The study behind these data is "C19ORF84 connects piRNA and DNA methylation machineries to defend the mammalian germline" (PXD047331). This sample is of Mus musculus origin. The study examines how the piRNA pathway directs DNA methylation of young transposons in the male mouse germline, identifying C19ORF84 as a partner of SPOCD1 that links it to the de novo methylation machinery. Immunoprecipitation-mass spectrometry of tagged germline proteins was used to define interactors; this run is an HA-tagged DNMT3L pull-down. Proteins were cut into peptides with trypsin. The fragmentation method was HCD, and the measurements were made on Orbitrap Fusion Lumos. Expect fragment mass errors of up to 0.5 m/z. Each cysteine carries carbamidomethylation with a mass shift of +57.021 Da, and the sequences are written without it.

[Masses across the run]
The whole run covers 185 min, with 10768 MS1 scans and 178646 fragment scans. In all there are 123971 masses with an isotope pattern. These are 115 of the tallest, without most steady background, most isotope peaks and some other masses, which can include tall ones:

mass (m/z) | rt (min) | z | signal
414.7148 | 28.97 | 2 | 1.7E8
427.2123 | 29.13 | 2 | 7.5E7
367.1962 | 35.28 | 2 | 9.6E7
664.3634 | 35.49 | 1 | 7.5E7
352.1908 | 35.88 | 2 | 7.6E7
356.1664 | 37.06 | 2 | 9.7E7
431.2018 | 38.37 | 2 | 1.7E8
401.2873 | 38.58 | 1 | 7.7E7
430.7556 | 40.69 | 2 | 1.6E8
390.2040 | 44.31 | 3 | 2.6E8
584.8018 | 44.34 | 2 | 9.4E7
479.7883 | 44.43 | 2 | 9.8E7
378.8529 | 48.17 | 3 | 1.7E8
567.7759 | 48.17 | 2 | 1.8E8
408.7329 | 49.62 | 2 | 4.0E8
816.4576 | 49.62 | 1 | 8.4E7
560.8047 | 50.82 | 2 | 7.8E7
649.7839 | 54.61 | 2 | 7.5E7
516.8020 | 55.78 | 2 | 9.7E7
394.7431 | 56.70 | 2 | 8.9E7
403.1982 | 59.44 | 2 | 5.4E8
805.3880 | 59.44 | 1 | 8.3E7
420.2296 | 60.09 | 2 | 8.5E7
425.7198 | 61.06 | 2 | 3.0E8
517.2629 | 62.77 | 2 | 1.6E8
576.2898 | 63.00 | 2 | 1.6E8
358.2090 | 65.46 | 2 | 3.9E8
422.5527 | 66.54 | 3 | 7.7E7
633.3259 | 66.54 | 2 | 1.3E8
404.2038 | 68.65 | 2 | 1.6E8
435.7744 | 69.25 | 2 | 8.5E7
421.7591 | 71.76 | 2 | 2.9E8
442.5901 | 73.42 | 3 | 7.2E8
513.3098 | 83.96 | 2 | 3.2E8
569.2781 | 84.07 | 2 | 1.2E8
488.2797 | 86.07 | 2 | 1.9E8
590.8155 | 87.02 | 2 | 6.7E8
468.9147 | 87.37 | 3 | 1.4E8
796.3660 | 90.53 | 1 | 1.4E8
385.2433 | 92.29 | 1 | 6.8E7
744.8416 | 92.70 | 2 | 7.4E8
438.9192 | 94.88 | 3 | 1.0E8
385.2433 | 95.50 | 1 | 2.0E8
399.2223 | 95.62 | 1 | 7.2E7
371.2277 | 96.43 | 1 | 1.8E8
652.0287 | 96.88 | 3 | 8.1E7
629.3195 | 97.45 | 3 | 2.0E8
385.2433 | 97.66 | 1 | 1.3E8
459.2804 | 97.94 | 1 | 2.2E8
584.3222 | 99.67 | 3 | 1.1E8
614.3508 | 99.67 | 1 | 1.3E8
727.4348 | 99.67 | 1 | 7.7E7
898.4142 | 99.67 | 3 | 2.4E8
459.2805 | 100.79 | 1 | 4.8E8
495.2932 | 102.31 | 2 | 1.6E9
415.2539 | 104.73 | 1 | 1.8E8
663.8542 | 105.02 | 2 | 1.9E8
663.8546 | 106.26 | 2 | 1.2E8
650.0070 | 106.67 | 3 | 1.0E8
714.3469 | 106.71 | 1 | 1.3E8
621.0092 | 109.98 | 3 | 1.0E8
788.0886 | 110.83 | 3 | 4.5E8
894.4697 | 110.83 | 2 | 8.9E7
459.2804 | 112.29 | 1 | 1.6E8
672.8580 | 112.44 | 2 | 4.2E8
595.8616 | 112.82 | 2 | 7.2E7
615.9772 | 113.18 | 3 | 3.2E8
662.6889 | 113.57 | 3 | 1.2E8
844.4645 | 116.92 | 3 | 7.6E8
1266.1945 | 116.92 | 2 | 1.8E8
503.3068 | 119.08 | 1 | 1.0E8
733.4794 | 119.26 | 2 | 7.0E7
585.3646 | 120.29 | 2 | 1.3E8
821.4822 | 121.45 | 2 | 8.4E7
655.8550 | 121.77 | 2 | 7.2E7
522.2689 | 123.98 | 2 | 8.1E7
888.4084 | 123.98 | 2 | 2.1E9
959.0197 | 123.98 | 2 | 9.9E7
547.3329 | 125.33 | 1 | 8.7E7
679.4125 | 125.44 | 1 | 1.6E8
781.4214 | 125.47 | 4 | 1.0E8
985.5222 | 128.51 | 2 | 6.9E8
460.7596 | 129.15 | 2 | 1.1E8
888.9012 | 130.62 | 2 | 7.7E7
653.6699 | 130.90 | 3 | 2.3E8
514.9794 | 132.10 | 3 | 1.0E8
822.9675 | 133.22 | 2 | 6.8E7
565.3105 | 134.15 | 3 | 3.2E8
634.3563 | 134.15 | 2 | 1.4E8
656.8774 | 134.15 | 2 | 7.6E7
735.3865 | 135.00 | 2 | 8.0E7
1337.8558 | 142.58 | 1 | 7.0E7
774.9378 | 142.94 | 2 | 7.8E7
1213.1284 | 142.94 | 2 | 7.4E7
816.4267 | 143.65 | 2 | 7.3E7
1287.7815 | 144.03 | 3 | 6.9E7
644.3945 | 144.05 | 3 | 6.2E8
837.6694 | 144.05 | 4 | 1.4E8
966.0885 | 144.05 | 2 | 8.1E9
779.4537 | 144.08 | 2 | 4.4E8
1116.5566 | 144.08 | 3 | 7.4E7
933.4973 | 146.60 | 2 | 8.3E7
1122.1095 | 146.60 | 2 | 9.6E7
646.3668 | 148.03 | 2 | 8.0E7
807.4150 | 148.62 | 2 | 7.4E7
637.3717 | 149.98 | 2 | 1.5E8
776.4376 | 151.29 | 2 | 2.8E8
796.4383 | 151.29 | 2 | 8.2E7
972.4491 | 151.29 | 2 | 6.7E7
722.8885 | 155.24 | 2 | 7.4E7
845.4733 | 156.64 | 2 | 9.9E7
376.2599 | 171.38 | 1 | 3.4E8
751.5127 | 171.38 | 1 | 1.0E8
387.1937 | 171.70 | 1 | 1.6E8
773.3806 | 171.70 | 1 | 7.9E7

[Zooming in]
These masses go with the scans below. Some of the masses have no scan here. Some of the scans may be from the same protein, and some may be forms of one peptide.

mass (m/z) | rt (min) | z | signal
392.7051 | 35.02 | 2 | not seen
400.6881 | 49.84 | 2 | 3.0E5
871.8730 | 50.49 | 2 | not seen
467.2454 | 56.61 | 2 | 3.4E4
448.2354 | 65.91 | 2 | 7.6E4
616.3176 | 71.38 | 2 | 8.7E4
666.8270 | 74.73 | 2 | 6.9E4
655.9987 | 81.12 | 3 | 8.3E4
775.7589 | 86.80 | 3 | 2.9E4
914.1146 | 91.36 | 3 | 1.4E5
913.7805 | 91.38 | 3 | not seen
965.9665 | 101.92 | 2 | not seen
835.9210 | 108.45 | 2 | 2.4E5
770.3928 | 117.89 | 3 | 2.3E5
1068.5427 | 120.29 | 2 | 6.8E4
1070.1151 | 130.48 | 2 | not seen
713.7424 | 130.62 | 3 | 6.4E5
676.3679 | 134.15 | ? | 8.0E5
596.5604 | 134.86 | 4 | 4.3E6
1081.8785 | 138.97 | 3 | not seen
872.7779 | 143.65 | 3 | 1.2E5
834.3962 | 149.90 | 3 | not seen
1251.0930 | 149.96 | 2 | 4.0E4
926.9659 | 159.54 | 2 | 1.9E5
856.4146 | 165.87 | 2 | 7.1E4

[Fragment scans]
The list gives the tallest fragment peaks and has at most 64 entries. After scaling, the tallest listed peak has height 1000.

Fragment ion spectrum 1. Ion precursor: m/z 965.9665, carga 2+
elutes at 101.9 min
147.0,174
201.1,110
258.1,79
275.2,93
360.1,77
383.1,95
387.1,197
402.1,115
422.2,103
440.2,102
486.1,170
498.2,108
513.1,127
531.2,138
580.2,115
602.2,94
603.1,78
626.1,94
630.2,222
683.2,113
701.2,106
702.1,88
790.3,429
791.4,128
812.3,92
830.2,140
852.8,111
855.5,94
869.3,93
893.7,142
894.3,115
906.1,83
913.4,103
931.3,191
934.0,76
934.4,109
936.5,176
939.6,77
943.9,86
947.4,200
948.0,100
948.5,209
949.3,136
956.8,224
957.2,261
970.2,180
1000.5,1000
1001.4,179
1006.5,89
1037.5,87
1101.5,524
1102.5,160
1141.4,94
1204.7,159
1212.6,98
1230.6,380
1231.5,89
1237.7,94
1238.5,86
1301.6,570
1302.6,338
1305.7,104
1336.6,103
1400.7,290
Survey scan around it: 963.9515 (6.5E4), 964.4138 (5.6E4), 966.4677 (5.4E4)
Peptide matches:
* SGPCEVAETPLPLSM[+15.9949]AGAK, probability 99%
Protein: Remodeling and spacing factor 1 (Rsf1, E9PWW9)
Annotated peaks:
- 147.0: y1
- 201.1: y2-NH3
- 258.1: y3-NH3
- 275.2: y3
- 402.1: b4
- 513.1: b5-H2O
- 531.2: b5
- 580.2: y6
- 602.2: a6
- 630.2: b6
- 683.2: b7-H2O
- 701.2: b7
- 790.3: y8
- 791.4: y8 isotope
- 812.3: b8-H2O
- 830.2: b8
- 913.4: b9-H2O or y18-H2O++
- 931.3: b9
- 957.2: precursor-H2O++
- 1000.5: y10
- 1001.4: y10 isotope
- 1101.5: y11
- 1102.5: y11 isotope
- 1141.4: b11
- 1230.6: y12
- 1231.5: y12 isotope
- 1301.6: y13
- 1302.6: y13 isotope
- 1400.7: y14

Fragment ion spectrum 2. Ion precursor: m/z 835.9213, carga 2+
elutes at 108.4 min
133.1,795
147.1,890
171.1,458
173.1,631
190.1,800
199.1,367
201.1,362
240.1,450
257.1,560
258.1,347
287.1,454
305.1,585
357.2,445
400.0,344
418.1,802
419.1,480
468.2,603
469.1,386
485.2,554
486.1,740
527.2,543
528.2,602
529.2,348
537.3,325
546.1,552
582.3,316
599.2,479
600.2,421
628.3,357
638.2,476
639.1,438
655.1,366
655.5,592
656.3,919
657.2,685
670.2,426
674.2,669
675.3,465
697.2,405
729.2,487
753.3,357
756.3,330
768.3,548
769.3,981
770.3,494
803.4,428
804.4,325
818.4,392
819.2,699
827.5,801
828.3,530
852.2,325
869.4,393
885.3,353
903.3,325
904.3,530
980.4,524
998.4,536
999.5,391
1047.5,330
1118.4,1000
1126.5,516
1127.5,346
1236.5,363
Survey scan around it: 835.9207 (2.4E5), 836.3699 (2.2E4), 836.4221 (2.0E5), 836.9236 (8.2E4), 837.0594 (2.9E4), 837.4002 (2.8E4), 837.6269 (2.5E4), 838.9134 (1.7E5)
Peptide matches:
* VAIDQQLTQQQLN[+0.9840]GN, probability 98%
Protein: PHD finger protein 6 (Phf6, Q9D4J7)
Annotated peaks:
- 133.1: y1
- 171.1: b2
- 190.1: y2
- 305.1: y3
- 418.1: y4
- 527.2: b5
- 528.2: y5-H2O
- 546.1: y5
- 655.5: b6
- 656.3: y6-H2O
- 674.2: y6
- 768.3: b7
- 869.4: b8
- 903.3: y8

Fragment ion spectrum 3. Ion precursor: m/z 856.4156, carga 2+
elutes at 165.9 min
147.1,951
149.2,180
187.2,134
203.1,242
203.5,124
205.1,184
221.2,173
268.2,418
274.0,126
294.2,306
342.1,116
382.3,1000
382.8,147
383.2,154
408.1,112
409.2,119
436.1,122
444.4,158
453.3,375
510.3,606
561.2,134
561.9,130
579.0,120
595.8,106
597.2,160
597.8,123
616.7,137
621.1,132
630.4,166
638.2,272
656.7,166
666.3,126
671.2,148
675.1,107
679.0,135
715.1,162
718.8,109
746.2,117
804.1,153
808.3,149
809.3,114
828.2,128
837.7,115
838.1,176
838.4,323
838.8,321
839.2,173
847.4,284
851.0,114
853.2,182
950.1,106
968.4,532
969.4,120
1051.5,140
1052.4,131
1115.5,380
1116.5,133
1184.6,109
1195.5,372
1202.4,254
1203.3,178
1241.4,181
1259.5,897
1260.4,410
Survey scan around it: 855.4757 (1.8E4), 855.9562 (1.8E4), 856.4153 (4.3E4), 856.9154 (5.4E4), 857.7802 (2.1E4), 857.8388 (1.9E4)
Peptide matches:
* [+210.1984]-GNAGSM[+15.9949]DSQQTDFK, probability 90%
Protein: Formin-like protein 2 (Fmnl2, A2APV2)
Annotated peaks:
- 147.1: y1
- 268.2: b1
- 294.2: y2
- 382.3: b2
- 409.2: y3
- 453.3: b3
- 510.3: b4 or y4
- 597.2: b5
- 630.4: y11++
- 638.2: y5
- 847.4: precursor-H2O++
- 853.2: y7
- 968.4: y8
- 969.4: y8 isotope
- 1115.5: y9
- 1116.5: y9 isotope
- 1184.6: b10-H2O
- 1202.4: y10
- 1203.3: y10 isotope
- 1259.5: y11
- 1260.4: y11 isotope

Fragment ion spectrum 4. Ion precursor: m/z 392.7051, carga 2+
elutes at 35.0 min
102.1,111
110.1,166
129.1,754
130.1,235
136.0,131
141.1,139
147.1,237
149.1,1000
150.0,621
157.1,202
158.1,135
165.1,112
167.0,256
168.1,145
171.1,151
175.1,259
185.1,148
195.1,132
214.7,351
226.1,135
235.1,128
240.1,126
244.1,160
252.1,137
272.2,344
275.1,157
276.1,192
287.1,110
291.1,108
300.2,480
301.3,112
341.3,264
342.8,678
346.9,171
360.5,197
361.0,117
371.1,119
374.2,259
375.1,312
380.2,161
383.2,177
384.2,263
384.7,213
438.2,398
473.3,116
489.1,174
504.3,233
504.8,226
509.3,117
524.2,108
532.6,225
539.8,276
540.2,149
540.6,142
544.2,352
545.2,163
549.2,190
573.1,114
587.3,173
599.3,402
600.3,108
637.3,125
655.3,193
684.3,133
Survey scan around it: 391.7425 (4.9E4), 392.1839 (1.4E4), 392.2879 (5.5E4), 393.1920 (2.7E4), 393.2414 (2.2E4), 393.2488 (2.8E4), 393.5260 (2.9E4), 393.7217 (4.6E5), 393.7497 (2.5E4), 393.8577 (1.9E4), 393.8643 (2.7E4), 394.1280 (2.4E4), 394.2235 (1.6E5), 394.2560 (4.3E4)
Peptide matches:
* M[+15.9949]QAPPPK, probability 90%
Protein: Protein PRRC2A (Prrc2a, Q7TSC1)
Annotated peaks:
- 129.1: y1-H2O
- 147.1: y1
- 244.1: y2
- 276.1: b2
- 341.3: y3
- 346.9: b3
- 438.2: y4
- 509.3: y5
- 524.2: b5-NH3
- 637.3: y6

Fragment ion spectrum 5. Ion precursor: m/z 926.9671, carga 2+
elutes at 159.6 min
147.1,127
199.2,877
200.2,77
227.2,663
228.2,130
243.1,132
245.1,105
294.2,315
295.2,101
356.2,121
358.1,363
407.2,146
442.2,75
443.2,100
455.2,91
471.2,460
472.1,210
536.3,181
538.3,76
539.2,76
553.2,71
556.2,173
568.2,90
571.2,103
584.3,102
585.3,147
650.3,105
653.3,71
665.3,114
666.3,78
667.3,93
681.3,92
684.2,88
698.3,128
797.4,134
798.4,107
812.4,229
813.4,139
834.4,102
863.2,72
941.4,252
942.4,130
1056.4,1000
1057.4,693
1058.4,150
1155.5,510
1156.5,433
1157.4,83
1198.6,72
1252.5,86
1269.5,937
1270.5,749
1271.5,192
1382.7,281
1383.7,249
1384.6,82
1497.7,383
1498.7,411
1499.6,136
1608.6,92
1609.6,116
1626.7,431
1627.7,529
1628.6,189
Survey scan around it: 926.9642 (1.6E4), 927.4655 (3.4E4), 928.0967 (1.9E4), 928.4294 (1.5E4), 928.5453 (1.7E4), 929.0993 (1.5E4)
Peptide matches:
* ILEDLNVDEFEEIFK, probability 99%
Protein: Formin-like protein 2 (Fmnl2, A2APV2)
Annotated peaks:
- 147.1: y1
- 199.2: a2
- 227.2: b2
- 294.2: y2
- 356.2: b3
- 407.2: y3
- 443.2: a4
- 471.2: b4
- 536.3: y4
- 556.2: a5
- 584.3: b5
- 665.3: y5
- 681.3: b6-NH3
- 698.3: b6
- 797.4: b7
- 812.4: y6
- 813.4: y6 isotope
- 941.4: y7
- 942.4: y7 isotope
- 1056.4: y8
- 1057.4: y8 isotope
- 1155.5: y9
- 1156.5: y9 isotope
- 1252.5: y10-NH3
- 1269.5: y10
- 1270.5: y10 isotope
- 1382.7: y11
- 1383.7: y11 isotope
- 1497.7: y12
- 1498.7: y12 isotope
- 1608.6: y13-H2O
- 1609.6: y13-NH3
- 1626.7: y13
- 1627.7: y13 isotope

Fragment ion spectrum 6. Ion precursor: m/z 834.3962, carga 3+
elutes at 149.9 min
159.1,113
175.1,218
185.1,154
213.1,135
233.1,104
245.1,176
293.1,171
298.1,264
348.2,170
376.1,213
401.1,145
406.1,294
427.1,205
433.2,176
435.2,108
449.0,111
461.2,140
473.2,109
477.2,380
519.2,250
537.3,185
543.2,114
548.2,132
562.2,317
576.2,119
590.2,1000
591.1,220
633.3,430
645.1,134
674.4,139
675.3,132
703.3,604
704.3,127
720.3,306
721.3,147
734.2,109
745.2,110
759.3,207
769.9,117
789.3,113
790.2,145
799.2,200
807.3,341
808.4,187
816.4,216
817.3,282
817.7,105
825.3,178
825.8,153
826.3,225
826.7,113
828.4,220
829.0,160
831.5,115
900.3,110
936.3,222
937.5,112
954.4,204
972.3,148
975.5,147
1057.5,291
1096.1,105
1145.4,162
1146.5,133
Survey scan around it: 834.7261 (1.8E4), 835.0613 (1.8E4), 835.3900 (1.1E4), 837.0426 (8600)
Peptide matches:
* IFDWVEANLDESQM[+15.9949]SSPTFLR, probability 99%
Protein: Eukaryotic translation initiation factor 4 gamma 3 (Eif4g3, Q80XI3)
Annotated peaks:
- 159.1: W immonium
- 175.1: y1
- 233.1: a2
- 348.2: a3
- 376.1: b3
- 435.2: y3
- 519.2: y4-NH3
- 562.2: b4
- 633.3: y5
- 703.3: y6-NH3
- 704.3: y6-NH3 isotope
- 720.3: y6
- 721.3: y6 isotope
- 807.3: y7
- 808.4: y7 isotope
- 828.4: precursor-H2O+++
- 954.4: y8
- 975.5: b8

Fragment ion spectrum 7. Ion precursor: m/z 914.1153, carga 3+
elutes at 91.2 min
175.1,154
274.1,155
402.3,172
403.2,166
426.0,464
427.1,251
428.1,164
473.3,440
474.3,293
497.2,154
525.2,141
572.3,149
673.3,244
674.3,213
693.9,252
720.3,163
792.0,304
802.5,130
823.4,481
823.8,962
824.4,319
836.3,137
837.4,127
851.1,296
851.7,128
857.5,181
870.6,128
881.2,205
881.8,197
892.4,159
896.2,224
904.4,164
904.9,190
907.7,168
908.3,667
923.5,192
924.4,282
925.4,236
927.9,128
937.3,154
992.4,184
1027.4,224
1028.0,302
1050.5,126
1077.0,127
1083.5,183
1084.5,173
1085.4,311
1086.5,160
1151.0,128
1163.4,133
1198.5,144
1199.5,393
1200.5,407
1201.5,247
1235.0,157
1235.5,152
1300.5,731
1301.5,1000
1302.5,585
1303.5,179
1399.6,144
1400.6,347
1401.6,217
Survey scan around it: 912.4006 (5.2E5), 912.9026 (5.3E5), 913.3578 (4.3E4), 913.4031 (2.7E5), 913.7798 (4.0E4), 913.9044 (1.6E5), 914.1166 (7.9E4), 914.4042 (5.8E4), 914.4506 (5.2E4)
Peptide matches:
* IGTPAM[+15.9949]VAEASLPVHSGAAENPGTSGSSK via the M+1 peak, probability 60%
* IGTPAM[+15.9949]VAEASLPVHSGAAEN[+0.9840]PGTSGSSK, probability 5%
Protein: Armadillo repeat-containing X-linked protein 2 (Armcx2, Q6A058), if the peptide is right
Annotated peaks (best match):
- 693.9: y15++
- 720.3: y8
- 792.0: y17++
- 823.8: y26+++
- 892.4: y19++
- 927.9: y20++
- 992.4: y21++
- 1027.4: y22++
- 1077.0: y23++
- 1151.0: y24++
- 1235.0: y26++

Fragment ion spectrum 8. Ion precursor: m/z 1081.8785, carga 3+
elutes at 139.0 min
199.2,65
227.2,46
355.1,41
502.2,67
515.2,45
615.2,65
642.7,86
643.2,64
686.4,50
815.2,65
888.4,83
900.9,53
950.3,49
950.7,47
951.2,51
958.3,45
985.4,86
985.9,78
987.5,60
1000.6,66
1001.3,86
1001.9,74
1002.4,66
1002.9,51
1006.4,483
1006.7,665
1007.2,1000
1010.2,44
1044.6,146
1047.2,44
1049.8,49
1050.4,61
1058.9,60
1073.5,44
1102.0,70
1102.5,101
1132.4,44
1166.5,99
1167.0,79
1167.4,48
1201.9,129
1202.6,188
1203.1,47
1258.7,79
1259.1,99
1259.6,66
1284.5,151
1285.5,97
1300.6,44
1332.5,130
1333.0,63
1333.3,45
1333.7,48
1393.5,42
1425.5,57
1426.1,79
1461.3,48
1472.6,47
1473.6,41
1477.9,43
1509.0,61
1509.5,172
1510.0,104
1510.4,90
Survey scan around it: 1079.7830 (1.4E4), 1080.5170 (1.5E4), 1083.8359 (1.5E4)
Peptide matches:
* ILPAWM[+15.9949]LAESLSDQSLSTPAEGGDKDVIQR, probability 99%
Protein: Aprataxin and PNK-like factor (Aplf, Q9D842)
Annotated peaks:
- 199.2: a2
- 227.2: b2
- 515.2: y4
- 642.7: y12++
- 900.9: y17++
- 987.5: y9
- 1001.9: y19++
- 1006.7: y28+++
- 1044.6: y29+++
- 1102.5: y21++
- 1166.5: y22++
- 1202.6: y23++
- 1258.7: y24++
- 1284.5: y12
- 1285.5: y12 isotope
- 1332.5: y25++
- 1425.5: y26++
- 1472.6: y14
- 1473.6: y14 isotope
- 1509.5: y28++

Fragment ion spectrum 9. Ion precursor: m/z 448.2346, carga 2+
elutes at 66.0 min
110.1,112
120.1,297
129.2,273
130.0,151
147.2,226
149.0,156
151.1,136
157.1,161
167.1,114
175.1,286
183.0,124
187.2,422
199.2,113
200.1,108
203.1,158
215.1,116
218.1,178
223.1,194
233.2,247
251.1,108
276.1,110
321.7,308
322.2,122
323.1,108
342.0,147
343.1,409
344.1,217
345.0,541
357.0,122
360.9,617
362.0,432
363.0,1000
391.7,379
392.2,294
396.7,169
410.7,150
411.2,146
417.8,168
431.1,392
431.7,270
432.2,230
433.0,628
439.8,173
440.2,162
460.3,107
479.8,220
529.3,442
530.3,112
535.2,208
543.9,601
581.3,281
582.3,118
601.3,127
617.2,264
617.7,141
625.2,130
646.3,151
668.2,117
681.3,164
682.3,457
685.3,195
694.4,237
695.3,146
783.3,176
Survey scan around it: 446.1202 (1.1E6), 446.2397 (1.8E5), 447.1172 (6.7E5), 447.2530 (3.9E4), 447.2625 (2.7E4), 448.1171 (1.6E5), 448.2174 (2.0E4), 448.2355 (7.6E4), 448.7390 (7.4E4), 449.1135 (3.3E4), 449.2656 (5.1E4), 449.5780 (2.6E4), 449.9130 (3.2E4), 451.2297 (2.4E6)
Peptide matches: none found

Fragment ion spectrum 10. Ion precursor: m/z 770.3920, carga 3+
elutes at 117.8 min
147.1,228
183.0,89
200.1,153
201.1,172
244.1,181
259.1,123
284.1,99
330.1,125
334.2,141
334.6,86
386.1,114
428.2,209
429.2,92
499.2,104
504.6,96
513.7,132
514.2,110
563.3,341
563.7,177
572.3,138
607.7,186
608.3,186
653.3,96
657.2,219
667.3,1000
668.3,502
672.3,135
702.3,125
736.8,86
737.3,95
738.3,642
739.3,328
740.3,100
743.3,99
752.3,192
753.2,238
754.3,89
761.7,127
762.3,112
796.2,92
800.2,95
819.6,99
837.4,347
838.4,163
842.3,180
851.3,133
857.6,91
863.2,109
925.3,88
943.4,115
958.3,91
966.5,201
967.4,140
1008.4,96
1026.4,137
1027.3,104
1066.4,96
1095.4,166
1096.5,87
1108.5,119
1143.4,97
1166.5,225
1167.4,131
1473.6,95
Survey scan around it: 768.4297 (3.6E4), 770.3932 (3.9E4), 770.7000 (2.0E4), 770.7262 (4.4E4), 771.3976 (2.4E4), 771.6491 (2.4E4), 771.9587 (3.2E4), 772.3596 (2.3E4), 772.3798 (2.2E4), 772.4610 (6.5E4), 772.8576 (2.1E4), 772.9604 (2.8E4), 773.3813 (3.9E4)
Peptide matches:
* AQGEASNLATTVAEEVAPAAPSPK, probability 99%
Protein: Armadillo repeat-containing X-linked protein 2 (Armcx2, Q6A058)
Annotated peaks:
- 147.1: y1
- 183.0: b2-NH3
- 200.1: b2
- 244.1: y2
- 334.2: y7++
- 386.1: b4
- 428.2: y4
- 499.2: y5
- 563.3: b12-H2O++
- 572.3: b12++
- 607.7: b13++
- 667.3: y7
- 668.3: y7 isotope
- 672.3: b14++
- 737.3: b15++
- 738.3: y8
- 739.3: y8 isotope
- 743.3: a8
- 753.2: b8-H2O
- 754.3: b8-H2O isotope
- 837.4: y9
- 838.4: y9 isotope
- 842.3: b9
- 925.3: b10-H2O
- 943.4: b10
- 966.5: y10
- 967.4: y10 isotope
- 1026.4: b11-H2O
- 1027.3: b11-H2O isotope
- 1095.4: y11
- 1096.5: y11 isotope
- 1143.4: b12
- 1166.5: y12
- 1167.4: y12 isotope

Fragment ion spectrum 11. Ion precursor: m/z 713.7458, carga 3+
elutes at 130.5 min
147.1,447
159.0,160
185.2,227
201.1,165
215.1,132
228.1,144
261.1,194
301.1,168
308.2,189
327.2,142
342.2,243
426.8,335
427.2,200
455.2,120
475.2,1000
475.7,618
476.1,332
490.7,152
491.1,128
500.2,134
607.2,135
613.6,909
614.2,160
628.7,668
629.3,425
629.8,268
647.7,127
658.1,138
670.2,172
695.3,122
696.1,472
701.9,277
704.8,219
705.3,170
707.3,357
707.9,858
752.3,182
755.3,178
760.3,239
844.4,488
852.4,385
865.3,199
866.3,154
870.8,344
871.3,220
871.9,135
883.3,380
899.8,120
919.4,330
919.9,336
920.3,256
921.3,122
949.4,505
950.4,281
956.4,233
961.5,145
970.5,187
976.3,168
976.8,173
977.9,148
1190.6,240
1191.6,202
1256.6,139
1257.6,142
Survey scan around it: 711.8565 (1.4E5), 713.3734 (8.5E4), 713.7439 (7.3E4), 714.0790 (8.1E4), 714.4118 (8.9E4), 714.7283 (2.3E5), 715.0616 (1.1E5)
Peptide matches:
* VTQSPGTVIPPLPPPSSVLPR, probability 90%
Protein: Armadillo repeat-containing X-linked protein 2 (Armcx2, Q6A058)
Annotated peaks:
- 201.1: b2
- 301.1: a3
- 426.8: y8++
- 475.2: y9++
- 490.7: b10++
- 628.7: y12++
- 658.1: y6
- 707.9: precursor-H2O+++
- 752.3: b8-H2O
- 755.3: y7
- 852.4: y8
- 865.3: b9-H2O
- 883.3: b9
- 949.4: y9
- 950.4: y9 isotope
- 970.5: y19++
- 1190.6: b12
- 1191.6: b12 isotope
- 1256.6: y12

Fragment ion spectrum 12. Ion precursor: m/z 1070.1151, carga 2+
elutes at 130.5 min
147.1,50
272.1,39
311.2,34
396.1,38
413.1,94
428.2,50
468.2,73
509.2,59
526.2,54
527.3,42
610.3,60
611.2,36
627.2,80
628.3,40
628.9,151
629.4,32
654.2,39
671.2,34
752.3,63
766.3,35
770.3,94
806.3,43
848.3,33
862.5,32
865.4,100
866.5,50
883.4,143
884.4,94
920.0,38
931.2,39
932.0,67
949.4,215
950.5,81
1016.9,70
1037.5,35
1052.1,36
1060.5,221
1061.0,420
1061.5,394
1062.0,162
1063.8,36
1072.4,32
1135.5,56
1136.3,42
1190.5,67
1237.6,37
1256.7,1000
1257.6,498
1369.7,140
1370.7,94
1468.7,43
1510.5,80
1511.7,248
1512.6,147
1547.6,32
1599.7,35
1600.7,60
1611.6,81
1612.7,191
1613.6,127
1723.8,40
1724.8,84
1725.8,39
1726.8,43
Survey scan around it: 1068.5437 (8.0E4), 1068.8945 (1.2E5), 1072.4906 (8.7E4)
Same neutral mass as scan 11, in a different charge state and at about the same time. The peaks in common include scan 11's b9, b12, y9, y12 and y12++.
Peptide matches:
* VTQSPGTVIPPLPPPSSVLPR, probability 90%
Protein: Armadillo repeat-containing X-linked protein 2 (Armcx2, Q6A058)
Annotated peaks:
- 272.1: y2
- 311.2: b3-H2O
- 628.9: y12++
- 654.2: b7-NH3
- 671.2: b7
- 752.3: b8-H2O
- 770.3: b8
- 862.5: y17++
- 865.4: b9-H2O
- 883.4: b9
- 884.4: b9 isotope
- 949.4: y9
- 950.5: y9 isotope
- 1060.5: b11-NH3
- 1061.0: precursor-H2O++
- 1190.5: b12
- 1256.7: y12
- 1257.6: y12 isotope
- 1369.7: y13
- 1370.7: y13 isotope
- 1468.7: y14
- 1723.8: y17

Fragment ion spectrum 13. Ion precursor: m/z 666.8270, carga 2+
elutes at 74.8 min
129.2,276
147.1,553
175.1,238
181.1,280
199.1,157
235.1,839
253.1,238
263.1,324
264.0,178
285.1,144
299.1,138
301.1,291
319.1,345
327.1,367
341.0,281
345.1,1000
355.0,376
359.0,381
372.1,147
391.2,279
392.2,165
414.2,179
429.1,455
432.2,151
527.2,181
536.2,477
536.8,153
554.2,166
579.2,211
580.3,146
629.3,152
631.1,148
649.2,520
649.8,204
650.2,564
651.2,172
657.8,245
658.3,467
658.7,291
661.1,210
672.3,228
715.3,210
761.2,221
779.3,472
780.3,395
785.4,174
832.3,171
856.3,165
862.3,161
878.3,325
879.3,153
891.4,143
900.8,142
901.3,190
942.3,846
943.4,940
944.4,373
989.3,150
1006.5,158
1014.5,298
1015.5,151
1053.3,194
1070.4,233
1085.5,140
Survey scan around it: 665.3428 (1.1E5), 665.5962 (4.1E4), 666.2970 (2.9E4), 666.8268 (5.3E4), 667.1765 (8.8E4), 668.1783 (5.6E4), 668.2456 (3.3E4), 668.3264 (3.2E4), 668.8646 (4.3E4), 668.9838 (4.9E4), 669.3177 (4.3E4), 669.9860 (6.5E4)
Peptide matches:
* CSAASALEEPAVK, probability 99%
Protein: Remodeling and spacing factor 1 (Rsf1, E9PWW9)
Annotated peaks:
- 129.2: y1-H2O
- 147.1: y1
- 301.1: b3-H2O
- 319.1: b3
- 372.1: b4-H2O
- 414.2: y4
- 429.1: y8++
- 657.8: precursor-H2O++
- 661.1: b7
- 672.3: y6
- 785.4: y7
- 856.3: y8
- 901.3: b9-H2O
- 943.4: y9
- 944.4: y9 isotope
- 1014.5: y10
- 1015.5: y10 isotope
- 1085.5: y11

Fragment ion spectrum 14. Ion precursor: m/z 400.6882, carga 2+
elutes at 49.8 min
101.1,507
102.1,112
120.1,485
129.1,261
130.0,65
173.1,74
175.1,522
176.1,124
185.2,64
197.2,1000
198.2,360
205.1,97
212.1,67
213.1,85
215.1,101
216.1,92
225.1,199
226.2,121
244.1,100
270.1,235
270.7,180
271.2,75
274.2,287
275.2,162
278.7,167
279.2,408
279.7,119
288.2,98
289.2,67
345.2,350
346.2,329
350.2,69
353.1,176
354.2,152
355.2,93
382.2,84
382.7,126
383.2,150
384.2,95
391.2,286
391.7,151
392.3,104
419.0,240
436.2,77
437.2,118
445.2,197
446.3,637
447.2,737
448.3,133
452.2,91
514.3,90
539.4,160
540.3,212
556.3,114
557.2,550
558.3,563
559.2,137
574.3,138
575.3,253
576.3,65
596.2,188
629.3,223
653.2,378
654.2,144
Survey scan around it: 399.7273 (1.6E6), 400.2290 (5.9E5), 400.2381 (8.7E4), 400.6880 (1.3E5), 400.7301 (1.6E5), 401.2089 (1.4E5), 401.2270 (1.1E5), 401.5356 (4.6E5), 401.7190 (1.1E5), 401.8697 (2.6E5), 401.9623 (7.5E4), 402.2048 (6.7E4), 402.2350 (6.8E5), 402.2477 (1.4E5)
Peptide matches: unassigned

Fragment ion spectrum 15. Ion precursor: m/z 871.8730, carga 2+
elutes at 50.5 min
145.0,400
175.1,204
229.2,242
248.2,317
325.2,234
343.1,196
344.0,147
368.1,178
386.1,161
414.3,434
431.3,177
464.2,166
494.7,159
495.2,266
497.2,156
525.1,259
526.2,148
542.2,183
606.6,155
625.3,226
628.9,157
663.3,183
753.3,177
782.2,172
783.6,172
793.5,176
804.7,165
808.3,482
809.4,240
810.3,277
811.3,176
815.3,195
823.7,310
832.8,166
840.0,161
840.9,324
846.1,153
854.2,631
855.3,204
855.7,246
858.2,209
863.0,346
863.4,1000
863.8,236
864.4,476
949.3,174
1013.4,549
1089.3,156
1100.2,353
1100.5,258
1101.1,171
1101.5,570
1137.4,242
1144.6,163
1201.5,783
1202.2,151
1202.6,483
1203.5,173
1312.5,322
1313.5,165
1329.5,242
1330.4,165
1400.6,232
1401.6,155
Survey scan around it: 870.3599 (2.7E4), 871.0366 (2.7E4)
Peptide matches:
* LDNAQTSGM[+15.9949]EDTSETK, probability 99%
Protein: Remodeling and spacing factor 1 (Rsf1, E9PWW9)
Annotated peaks:
- 229.2: b2
- 248.2: y2
- 325.2: b3-H2O
- 343.1: b3
- 414.3: b4
- 464.2: y4
- 542.2: b5
- 625.3: b6-H2O
- 663.3: y6-NH3
- 809.4: y7
- 815.3: y15++
- 863.0: precursor-H2O++
- 1013.4: y9
- 1100.5: y10
- 1201.5: y11
- 1312.5: y12-NH3
- 1313.5: y12-NH3 isotope
- 1329.5: y12
- 1330.4: y12 isotope
- 1400.6: y13
- 1401.6: y13 isotope

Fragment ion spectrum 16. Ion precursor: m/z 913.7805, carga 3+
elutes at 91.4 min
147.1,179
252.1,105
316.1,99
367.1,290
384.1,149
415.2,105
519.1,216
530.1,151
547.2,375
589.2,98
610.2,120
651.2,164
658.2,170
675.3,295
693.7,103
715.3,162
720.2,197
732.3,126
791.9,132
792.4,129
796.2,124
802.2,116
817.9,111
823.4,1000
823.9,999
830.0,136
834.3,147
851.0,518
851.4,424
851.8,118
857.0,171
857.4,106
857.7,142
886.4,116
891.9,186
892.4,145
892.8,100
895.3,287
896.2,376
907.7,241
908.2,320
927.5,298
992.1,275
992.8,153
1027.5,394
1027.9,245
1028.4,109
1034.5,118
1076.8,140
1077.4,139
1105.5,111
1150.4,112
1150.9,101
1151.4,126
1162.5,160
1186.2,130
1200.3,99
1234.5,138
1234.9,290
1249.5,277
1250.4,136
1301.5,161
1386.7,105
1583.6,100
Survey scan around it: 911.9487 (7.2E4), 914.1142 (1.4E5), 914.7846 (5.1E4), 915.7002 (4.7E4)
Peptide matches:
* IGTPAM[+15.9949]VAEASLPVHSGAAENPGTSGSSK, probability 99%
Protein: Armadillo repeat-containing X-linked protein 2 (Armcx2, Q6A058)
Annotated peaks:
- 147.1: y1
- 693.7: y15++
- 720.2: y8
- 791.9: y17++
- 817.9: b17++
- 823.4: y26+++
- 834.3: y9
- 857.4: y27+++
- 886.4: b9
- 891.9: y19++
- 927.5: y20++
- 992.1: y21++
- 1027.5: y22++
- 1034.5: y11
- 1076.8: y23++
- 1105.5: y12
- 1150.4: y24++
- 1162.5: y13
- 1186.2: y25++
- 1234.9: y26++
- 1249.5: y14
- 1250.4: y14 isotope
- 1386.7: y15

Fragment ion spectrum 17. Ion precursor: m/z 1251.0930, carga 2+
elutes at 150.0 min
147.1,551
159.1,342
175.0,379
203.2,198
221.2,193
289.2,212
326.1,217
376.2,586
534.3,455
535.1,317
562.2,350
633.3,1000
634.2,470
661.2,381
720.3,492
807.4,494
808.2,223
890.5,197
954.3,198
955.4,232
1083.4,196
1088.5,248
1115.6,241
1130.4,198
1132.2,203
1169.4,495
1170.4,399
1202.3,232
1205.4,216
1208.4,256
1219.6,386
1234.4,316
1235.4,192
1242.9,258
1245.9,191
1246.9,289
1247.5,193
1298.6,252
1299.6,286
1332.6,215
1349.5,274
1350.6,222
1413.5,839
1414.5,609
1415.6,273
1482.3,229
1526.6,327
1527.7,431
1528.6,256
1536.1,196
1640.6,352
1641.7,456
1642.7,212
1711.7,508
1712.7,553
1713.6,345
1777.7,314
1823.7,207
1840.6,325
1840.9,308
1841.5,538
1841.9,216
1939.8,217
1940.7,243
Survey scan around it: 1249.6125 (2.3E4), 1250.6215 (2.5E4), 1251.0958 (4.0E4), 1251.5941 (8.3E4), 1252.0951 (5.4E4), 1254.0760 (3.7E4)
Same neutral mass as scan 6, in a different charge state and at about the same time. Recurring here: that scan's b3, b4, y1, y5, y6, y7 and y8.
Peptide matches:
* IFDWVEANLDESQM[+15.9949]SSPTFLR, probability 99%
Protein: Eukaryotic translation initiation factor 4 gamma 3 (Eif4g3, Q80XI3)
Annotated peaks:
- 159.1: W immonium
- 175.0: y1
- 376.2: b3
- 562.2: b4
- 633.3: y5
- 634.2: y5 isotope
- 661.2: b5
- 720.3: y6
- 807.4: y7
- 808.2: y7 isotope
- 954.3: y8
- 1088.5: b9
- 1169.4: y10
- 1170.4: y10 isotope
- 1242.9: precursor-NH3++
- 1298.6: y11
- 1332.6: b11
- 1413.5: y12
- 1414.5: y12 isotope
- 1526.6: y13
- 1640.6: y14
- 1711.7: y15
- 1712.7: y15 isotope
- 1823.7: y16-NH3
- 1840.6: y16
- 1939.8: y17
- 1940.7: y17 isotope

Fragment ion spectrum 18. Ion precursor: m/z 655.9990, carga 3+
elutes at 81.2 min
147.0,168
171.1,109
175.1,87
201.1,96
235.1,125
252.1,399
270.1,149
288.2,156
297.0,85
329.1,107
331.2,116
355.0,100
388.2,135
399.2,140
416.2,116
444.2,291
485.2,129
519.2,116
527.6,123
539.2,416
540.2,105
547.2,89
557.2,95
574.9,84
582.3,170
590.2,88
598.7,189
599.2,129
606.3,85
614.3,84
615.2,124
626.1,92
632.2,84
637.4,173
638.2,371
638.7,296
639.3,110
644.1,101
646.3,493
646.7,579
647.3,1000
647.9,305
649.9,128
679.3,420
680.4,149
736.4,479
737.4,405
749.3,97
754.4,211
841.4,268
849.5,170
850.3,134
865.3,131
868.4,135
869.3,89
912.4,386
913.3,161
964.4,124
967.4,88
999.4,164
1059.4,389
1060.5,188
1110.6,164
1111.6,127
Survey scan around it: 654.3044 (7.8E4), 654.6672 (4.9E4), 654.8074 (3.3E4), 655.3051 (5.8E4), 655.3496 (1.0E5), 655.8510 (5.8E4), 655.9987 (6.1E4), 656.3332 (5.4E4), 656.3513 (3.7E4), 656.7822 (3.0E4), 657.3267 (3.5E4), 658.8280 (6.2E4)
Peptide matches:
* VASVHVDCVSASSQPLGPR, probability 99%
Protein: Collagen alpha-1(XVI) chain (Col16a1, Q8BLX7)
Annotated peaks:
- 171.1: b2
- 175.1: y1
- 270.1: y5++
- 297.0: b6++
- 329.1: y3
- 539.2: y5
- 540.2: y5 isotope
- 754.4: y7
- 841.4: y8
- 868.4: b8
- 869.3: b8 isotope
- 912.4: y9
- 913.3: y9 isotope
- 967.4: b9
- 999.4: y10

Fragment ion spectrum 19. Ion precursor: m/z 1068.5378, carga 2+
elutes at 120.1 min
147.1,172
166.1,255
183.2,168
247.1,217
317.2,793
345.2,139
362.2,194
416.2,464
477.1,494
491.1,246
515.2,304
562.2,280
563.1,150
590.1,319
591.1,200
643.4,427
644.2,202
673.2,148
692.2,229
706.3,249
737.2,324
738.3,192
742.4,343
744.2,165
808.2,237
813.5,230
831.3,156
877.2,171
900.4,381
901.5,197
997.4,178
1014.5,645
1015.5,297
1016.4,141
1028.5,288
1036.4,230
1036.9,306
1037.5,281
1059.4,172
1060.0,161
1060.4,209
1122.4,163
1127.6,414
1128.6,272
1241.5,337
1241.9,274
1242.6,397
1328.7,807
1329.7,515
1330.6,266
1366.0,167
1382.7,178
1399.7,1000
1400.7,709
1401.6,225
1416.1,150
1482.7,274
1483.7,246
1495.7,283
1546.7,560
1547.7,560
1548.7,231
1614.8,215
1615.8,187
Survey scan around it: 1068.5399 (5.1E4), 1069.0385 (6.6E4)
Peptide matches:
* VM[+15.9949]DDIM[+15.9949]ASNLNSAVQVVGLK, probability 99%
Protein: Armadillo repeat-containing X-linked protein 2 (Armcx2, Q6A058)
Annotated peaks:
- 147.1: y1
- 247.1: b2
- 317.2: y3
- 362.2: b3
- 416.2: y4
- 477.1: b4
- 515.2: y5
- 562.2: a5
- 590.1: b5
- 643.4: y6
- 644.2: y6 isotope
- 737.2: b6
- 738.3: b6 isotope
- 742.4: y7
- 808.2: b7
- 813.5: y8
- 877.2: b8-H2O
- 900.4: y9
- 901.5: y9 isotope
- 997.4: y10-NH3
- 1014.5: y10
- 1015.5: y10 isotope
- 1059.4: precursor-H2O++
- 1060.4: precursor-NH3++
- 1122.4: b10
- 1127.6: y11
- 1128.6: y11 isotope
- 1241.5: y12
- 1328.7: y13
- 1329.7: y13 isotope
- 1382.7: y14-NH3
- 1399.7: y14
- 1400.7: y14 isotope
- 1546.7: y15
- 1547.7: y15 isotope

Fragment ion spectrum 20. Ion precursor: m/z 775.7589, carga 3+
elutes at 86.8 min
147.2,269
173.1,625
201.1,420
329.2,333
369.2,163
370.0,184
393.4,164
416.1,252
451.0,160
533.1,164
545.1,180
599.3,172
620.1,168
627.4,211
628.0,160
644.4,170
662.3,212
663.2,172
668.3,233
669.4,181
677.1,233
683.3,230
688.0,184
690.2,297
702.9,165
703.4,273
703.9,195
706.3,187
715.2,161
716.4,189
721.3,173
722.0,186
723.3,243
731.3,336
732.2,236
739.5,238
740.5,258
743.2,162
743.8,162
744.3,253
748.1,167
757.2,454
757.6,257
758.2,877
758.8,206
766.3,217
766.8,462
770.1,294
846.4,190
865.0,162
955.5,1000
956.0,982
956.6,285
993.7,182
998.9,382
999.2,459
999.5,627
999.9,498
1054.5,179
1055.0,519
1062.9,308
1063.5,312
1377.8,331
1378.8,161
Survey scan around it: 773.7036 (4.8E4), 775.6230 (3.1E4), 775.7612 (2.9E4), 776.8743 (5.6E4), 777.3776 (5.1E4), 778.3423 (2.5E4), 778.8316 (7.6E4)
Peptide matches:
* TVQSPGAAVHPVAAQSTGVVVPPR, probability 90%
Protein: Armadillo repeat-containing X-linked protein 2 (Armcx2, Q6A058)
Annotated peaks:
- 173.1: a2
- 201.1: b2
- 329.2: b3
- 369.2: y3
- 416.1: b4
- 706.3: y7-NH3
- 723.3: y7
- 758.2: y15++
- 770.1: precursor-H2O+++
- 955.5: y20++
- 999.5: y21++
- 1063.5: y22++
- 1377.8: y14
- 1378.8: y14 isotope

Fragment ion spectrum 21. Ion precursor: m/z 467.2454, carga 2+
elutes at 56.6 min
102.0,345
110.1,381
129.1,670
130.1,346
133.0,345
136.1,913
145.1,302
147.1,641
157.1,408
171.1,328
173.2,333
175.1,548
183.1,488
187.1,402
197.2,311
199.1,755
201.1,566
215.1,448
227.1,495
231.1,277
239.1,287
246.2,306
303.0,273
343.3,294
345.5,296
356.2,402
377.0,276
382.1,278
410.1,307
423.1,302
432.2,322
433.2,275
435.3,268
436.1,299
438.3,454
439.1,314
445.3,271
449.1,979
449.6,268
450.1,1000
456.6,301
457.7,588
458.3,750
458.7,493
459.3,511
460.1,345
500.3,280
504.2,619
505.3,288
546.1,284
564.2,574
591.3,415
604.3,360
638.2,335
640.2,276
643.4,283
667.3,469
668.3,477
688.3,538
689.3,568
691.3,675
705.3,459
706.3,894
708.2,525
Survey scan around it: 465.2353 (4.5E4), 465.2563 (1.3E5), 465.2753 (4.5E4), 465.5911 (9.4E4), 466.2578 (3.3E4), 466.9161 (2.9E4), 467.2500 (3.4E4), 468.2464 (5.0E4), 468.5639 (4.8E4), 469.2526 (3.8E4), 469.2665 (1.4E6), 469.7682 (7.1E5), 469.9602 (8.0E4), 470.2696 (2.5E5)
Peptide matches: unknown

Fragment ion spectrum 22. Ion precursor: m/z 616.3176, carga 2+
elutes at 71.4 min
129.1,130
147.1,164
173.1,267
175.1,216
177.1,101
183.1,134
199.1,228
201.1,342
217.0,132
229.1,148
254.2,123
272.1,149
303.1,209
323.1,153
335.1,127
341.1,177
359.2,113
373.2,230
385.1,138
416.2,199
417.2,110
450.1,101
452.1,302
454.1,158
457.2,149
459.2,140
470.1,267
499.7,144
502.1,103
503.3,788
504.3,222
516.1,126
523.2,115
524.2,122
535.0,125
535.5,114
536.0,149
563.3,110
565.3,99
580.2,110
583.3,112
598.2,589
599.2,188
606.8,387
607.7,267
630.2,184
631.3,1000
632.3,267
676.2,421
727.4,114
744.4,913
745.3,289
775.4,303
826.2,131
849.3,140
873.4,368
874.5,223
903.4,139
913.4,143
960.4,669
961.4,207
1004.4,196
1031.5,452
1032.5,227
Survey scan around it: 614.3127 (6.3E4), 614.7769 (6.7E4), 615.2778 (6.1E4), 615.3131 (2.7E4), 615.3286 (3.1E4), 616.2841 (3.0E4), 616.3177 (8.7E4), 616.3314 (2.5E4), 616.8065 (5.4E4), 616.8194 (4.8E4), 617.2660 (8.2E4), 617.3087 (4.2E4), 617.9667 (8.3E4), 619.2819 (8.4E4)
Peptide matches:
* EAASELQSIQR, probability 99%
Protein: T-box transcription factor TBX2 (Tbx2, Q60707)
Annotated peaks:
- 173.1: a2
- 175.1: y1
- 201.1: b2
- 254.2: b3-H2O
- 272.1: b3
- 303.1: y2
- 341.1: b4-H2O
- 359.2: b4
- 416.2: y3
- 470.1: b5-H2O
- 503.3: y4
- 504.3: y4 isotope
- 583.3: b6-H2O
- 606.8: precursor-H2O++
- 631.3: y5
- 632.3: y5 isotope
- 727.4: y6-NH3
- 744.4: y6
- 745.3: y6 isotope
- 873.4: y7
- 874.5: y7 isotope
- 960.4: y8
- 961.4: y8 isotope
- 1031.5: y9
- 1032.5: y9 isotope

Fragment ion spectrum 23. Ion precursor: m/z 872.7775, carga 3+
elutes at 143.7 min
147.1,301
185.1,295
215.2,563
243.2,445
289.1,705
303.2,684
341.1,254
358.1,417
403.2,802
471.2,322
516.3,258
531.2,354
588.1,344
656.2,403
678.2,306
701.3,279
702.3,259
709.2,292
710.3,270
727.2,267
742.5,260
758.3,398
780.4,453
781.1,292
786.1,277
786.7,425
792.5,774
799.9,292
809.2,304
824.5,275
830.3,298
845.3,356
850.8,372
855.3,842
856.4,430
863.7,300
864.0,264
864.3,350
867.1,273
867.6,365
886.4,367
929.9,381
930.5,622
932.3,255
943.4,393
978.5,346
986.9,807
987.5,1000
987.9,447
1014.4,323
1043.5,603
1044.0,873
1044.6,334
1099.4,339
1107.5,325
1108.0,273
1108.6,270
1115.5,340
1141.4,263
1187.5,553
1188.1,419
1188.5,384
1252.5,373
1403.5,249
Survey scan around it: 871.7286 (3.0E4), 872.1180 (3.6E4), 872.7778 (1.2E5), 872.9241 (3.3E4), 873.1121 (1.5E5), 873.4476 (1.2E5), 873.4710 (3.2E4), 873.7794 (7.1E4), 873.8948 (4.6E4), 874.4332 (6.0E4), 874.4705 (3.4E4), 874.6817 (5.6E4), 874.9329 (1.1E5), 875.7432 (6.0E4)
Peptide matches:
* LECQINSALTSFHTALELAVDQR, probability 99%
Protein: Tetratricopeptide repeat protein 39C (Ttc39c, Q8VE09)
Annotated peaks:
- 215.2: a2
- 243.2: b2
- 303.2: y2
- 403.2: b3
- 531.2: b4
- 588.1: y5
- 701.3: y6
- 742.5: b13-H2O++
- 758.3: b6
- 830.3: y7
- 845.3: b7
- 850.8: y15++
- 867.1: precursor-H2O+++
- 886.4: y16++
- 930.5: y17++
- 943.4: y8
- 987.5: y18++
- 1014.4: y9
- 1044.0: y19++
- 1107.5: y20++
- 1115.5: y10
- 1187.5: y21++
- 1252.5: y22++ or y11

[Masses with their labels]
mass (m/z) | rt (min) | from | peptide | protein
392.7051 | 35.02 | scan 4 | M[+15.9949]QAPPPK | Prrc2a
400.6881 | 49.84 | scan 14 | unassigned | -
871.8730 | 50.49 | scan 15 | LDNAQTSGM[+15.9949]EDTSETK | Rsf1
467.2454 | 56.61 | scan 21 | unassigned | -
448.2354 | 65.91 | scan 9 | unassigned | -
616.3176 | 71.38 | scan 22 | EAASELQSIQR | Tbx2
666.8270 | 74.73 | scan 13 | CSAASALEEPAVK | Rsf1
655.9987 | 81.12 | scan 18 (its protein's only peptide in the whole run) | VASVHVDCVSASSQPLGPR | Col16a1 (rests on one peptide)
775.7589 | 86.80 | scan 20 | TVQSPGAAVHPVAAQSTGVVVPPR | Armcx2
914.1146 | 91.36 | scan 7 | IGTPAM[+15.9949]VAEASLPVHSGAAENPGTSGSSK via the M+1 peak (uncertain) | Armcx2, if the peptide is right
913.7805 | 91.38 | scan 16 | IGTPAM[+15.9949]VAEASLPVHSGAAENPGTSGSSK | Armcx2
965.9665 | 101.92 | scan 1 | SGPCEVAETPLPLSM[+15.9949]AGAK | Rsf1
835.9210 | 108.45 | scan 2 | VAIDQQLTQQQLN[+0.9840]GN | Phf6
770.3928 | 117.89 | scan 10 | AQGEASNLATTVAEEVAPAAPSPK | Armcx2
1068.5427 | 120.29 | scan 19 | VM[+15.9949]DDIM[+15.9949]ASNLNSAVQVVGLK | Armcx2
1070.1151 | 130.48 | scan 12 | VTQSPGTVIPPLPPPSSVLPR | Armcx2
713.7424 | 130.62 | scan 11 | VTQSPGTVIPPLPPPSSVLPR | Armcx2
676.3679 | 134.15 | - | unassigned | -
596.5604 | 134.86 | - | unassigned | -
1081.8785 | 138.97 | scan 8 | ILPAWM[+15.9949]LAESLSDQSLSTPAEGGDKDVIQR | Aplf
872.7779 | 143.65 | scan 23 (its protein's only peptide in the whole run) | LECQINSALTSFHTALELAVDQR | Ttc39c (rests on one peptide)
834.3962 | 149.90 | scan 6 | IFDWVEANLDESQM[+15.9949]SSPTFLR | Eif4g3
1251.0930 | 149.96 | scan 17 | IFDWVEANLDESQM[+15.9949]SSPTFLR | Eif4g3
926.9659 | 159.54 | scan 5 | ILEDLNVDEFEEIFK | Fmnl2
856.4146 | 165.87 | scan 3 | [+210.1984]-GNAGSM[+15.9949]DSQQTDFK | Fmnl2

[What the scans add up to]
- Scans 1, 13 and 15: 3 peptides of Remodeling and spacing factor 1 (Rsf1, E9PWW9). These scans cover residues 270-282, 624-642 and 686-701 of its 1441 residues.
- Scans 3 and 5: 2 peptides of Formin-like protein 2 (Fmnl2, A2APV2). These scans cover residues 2-15 and 651-665 of its 1086 residues.
- Scans 10, 11, 12, 16, 19 and 20: 5 peptides of Armadillo repeat-containing X-linked protein 2 (Armcx2, Q6A058). These scans cover residues 83-106, 266-286, 295-318, 374-402 and 624-643 of its 784 residues. Scan 7 may belong here too.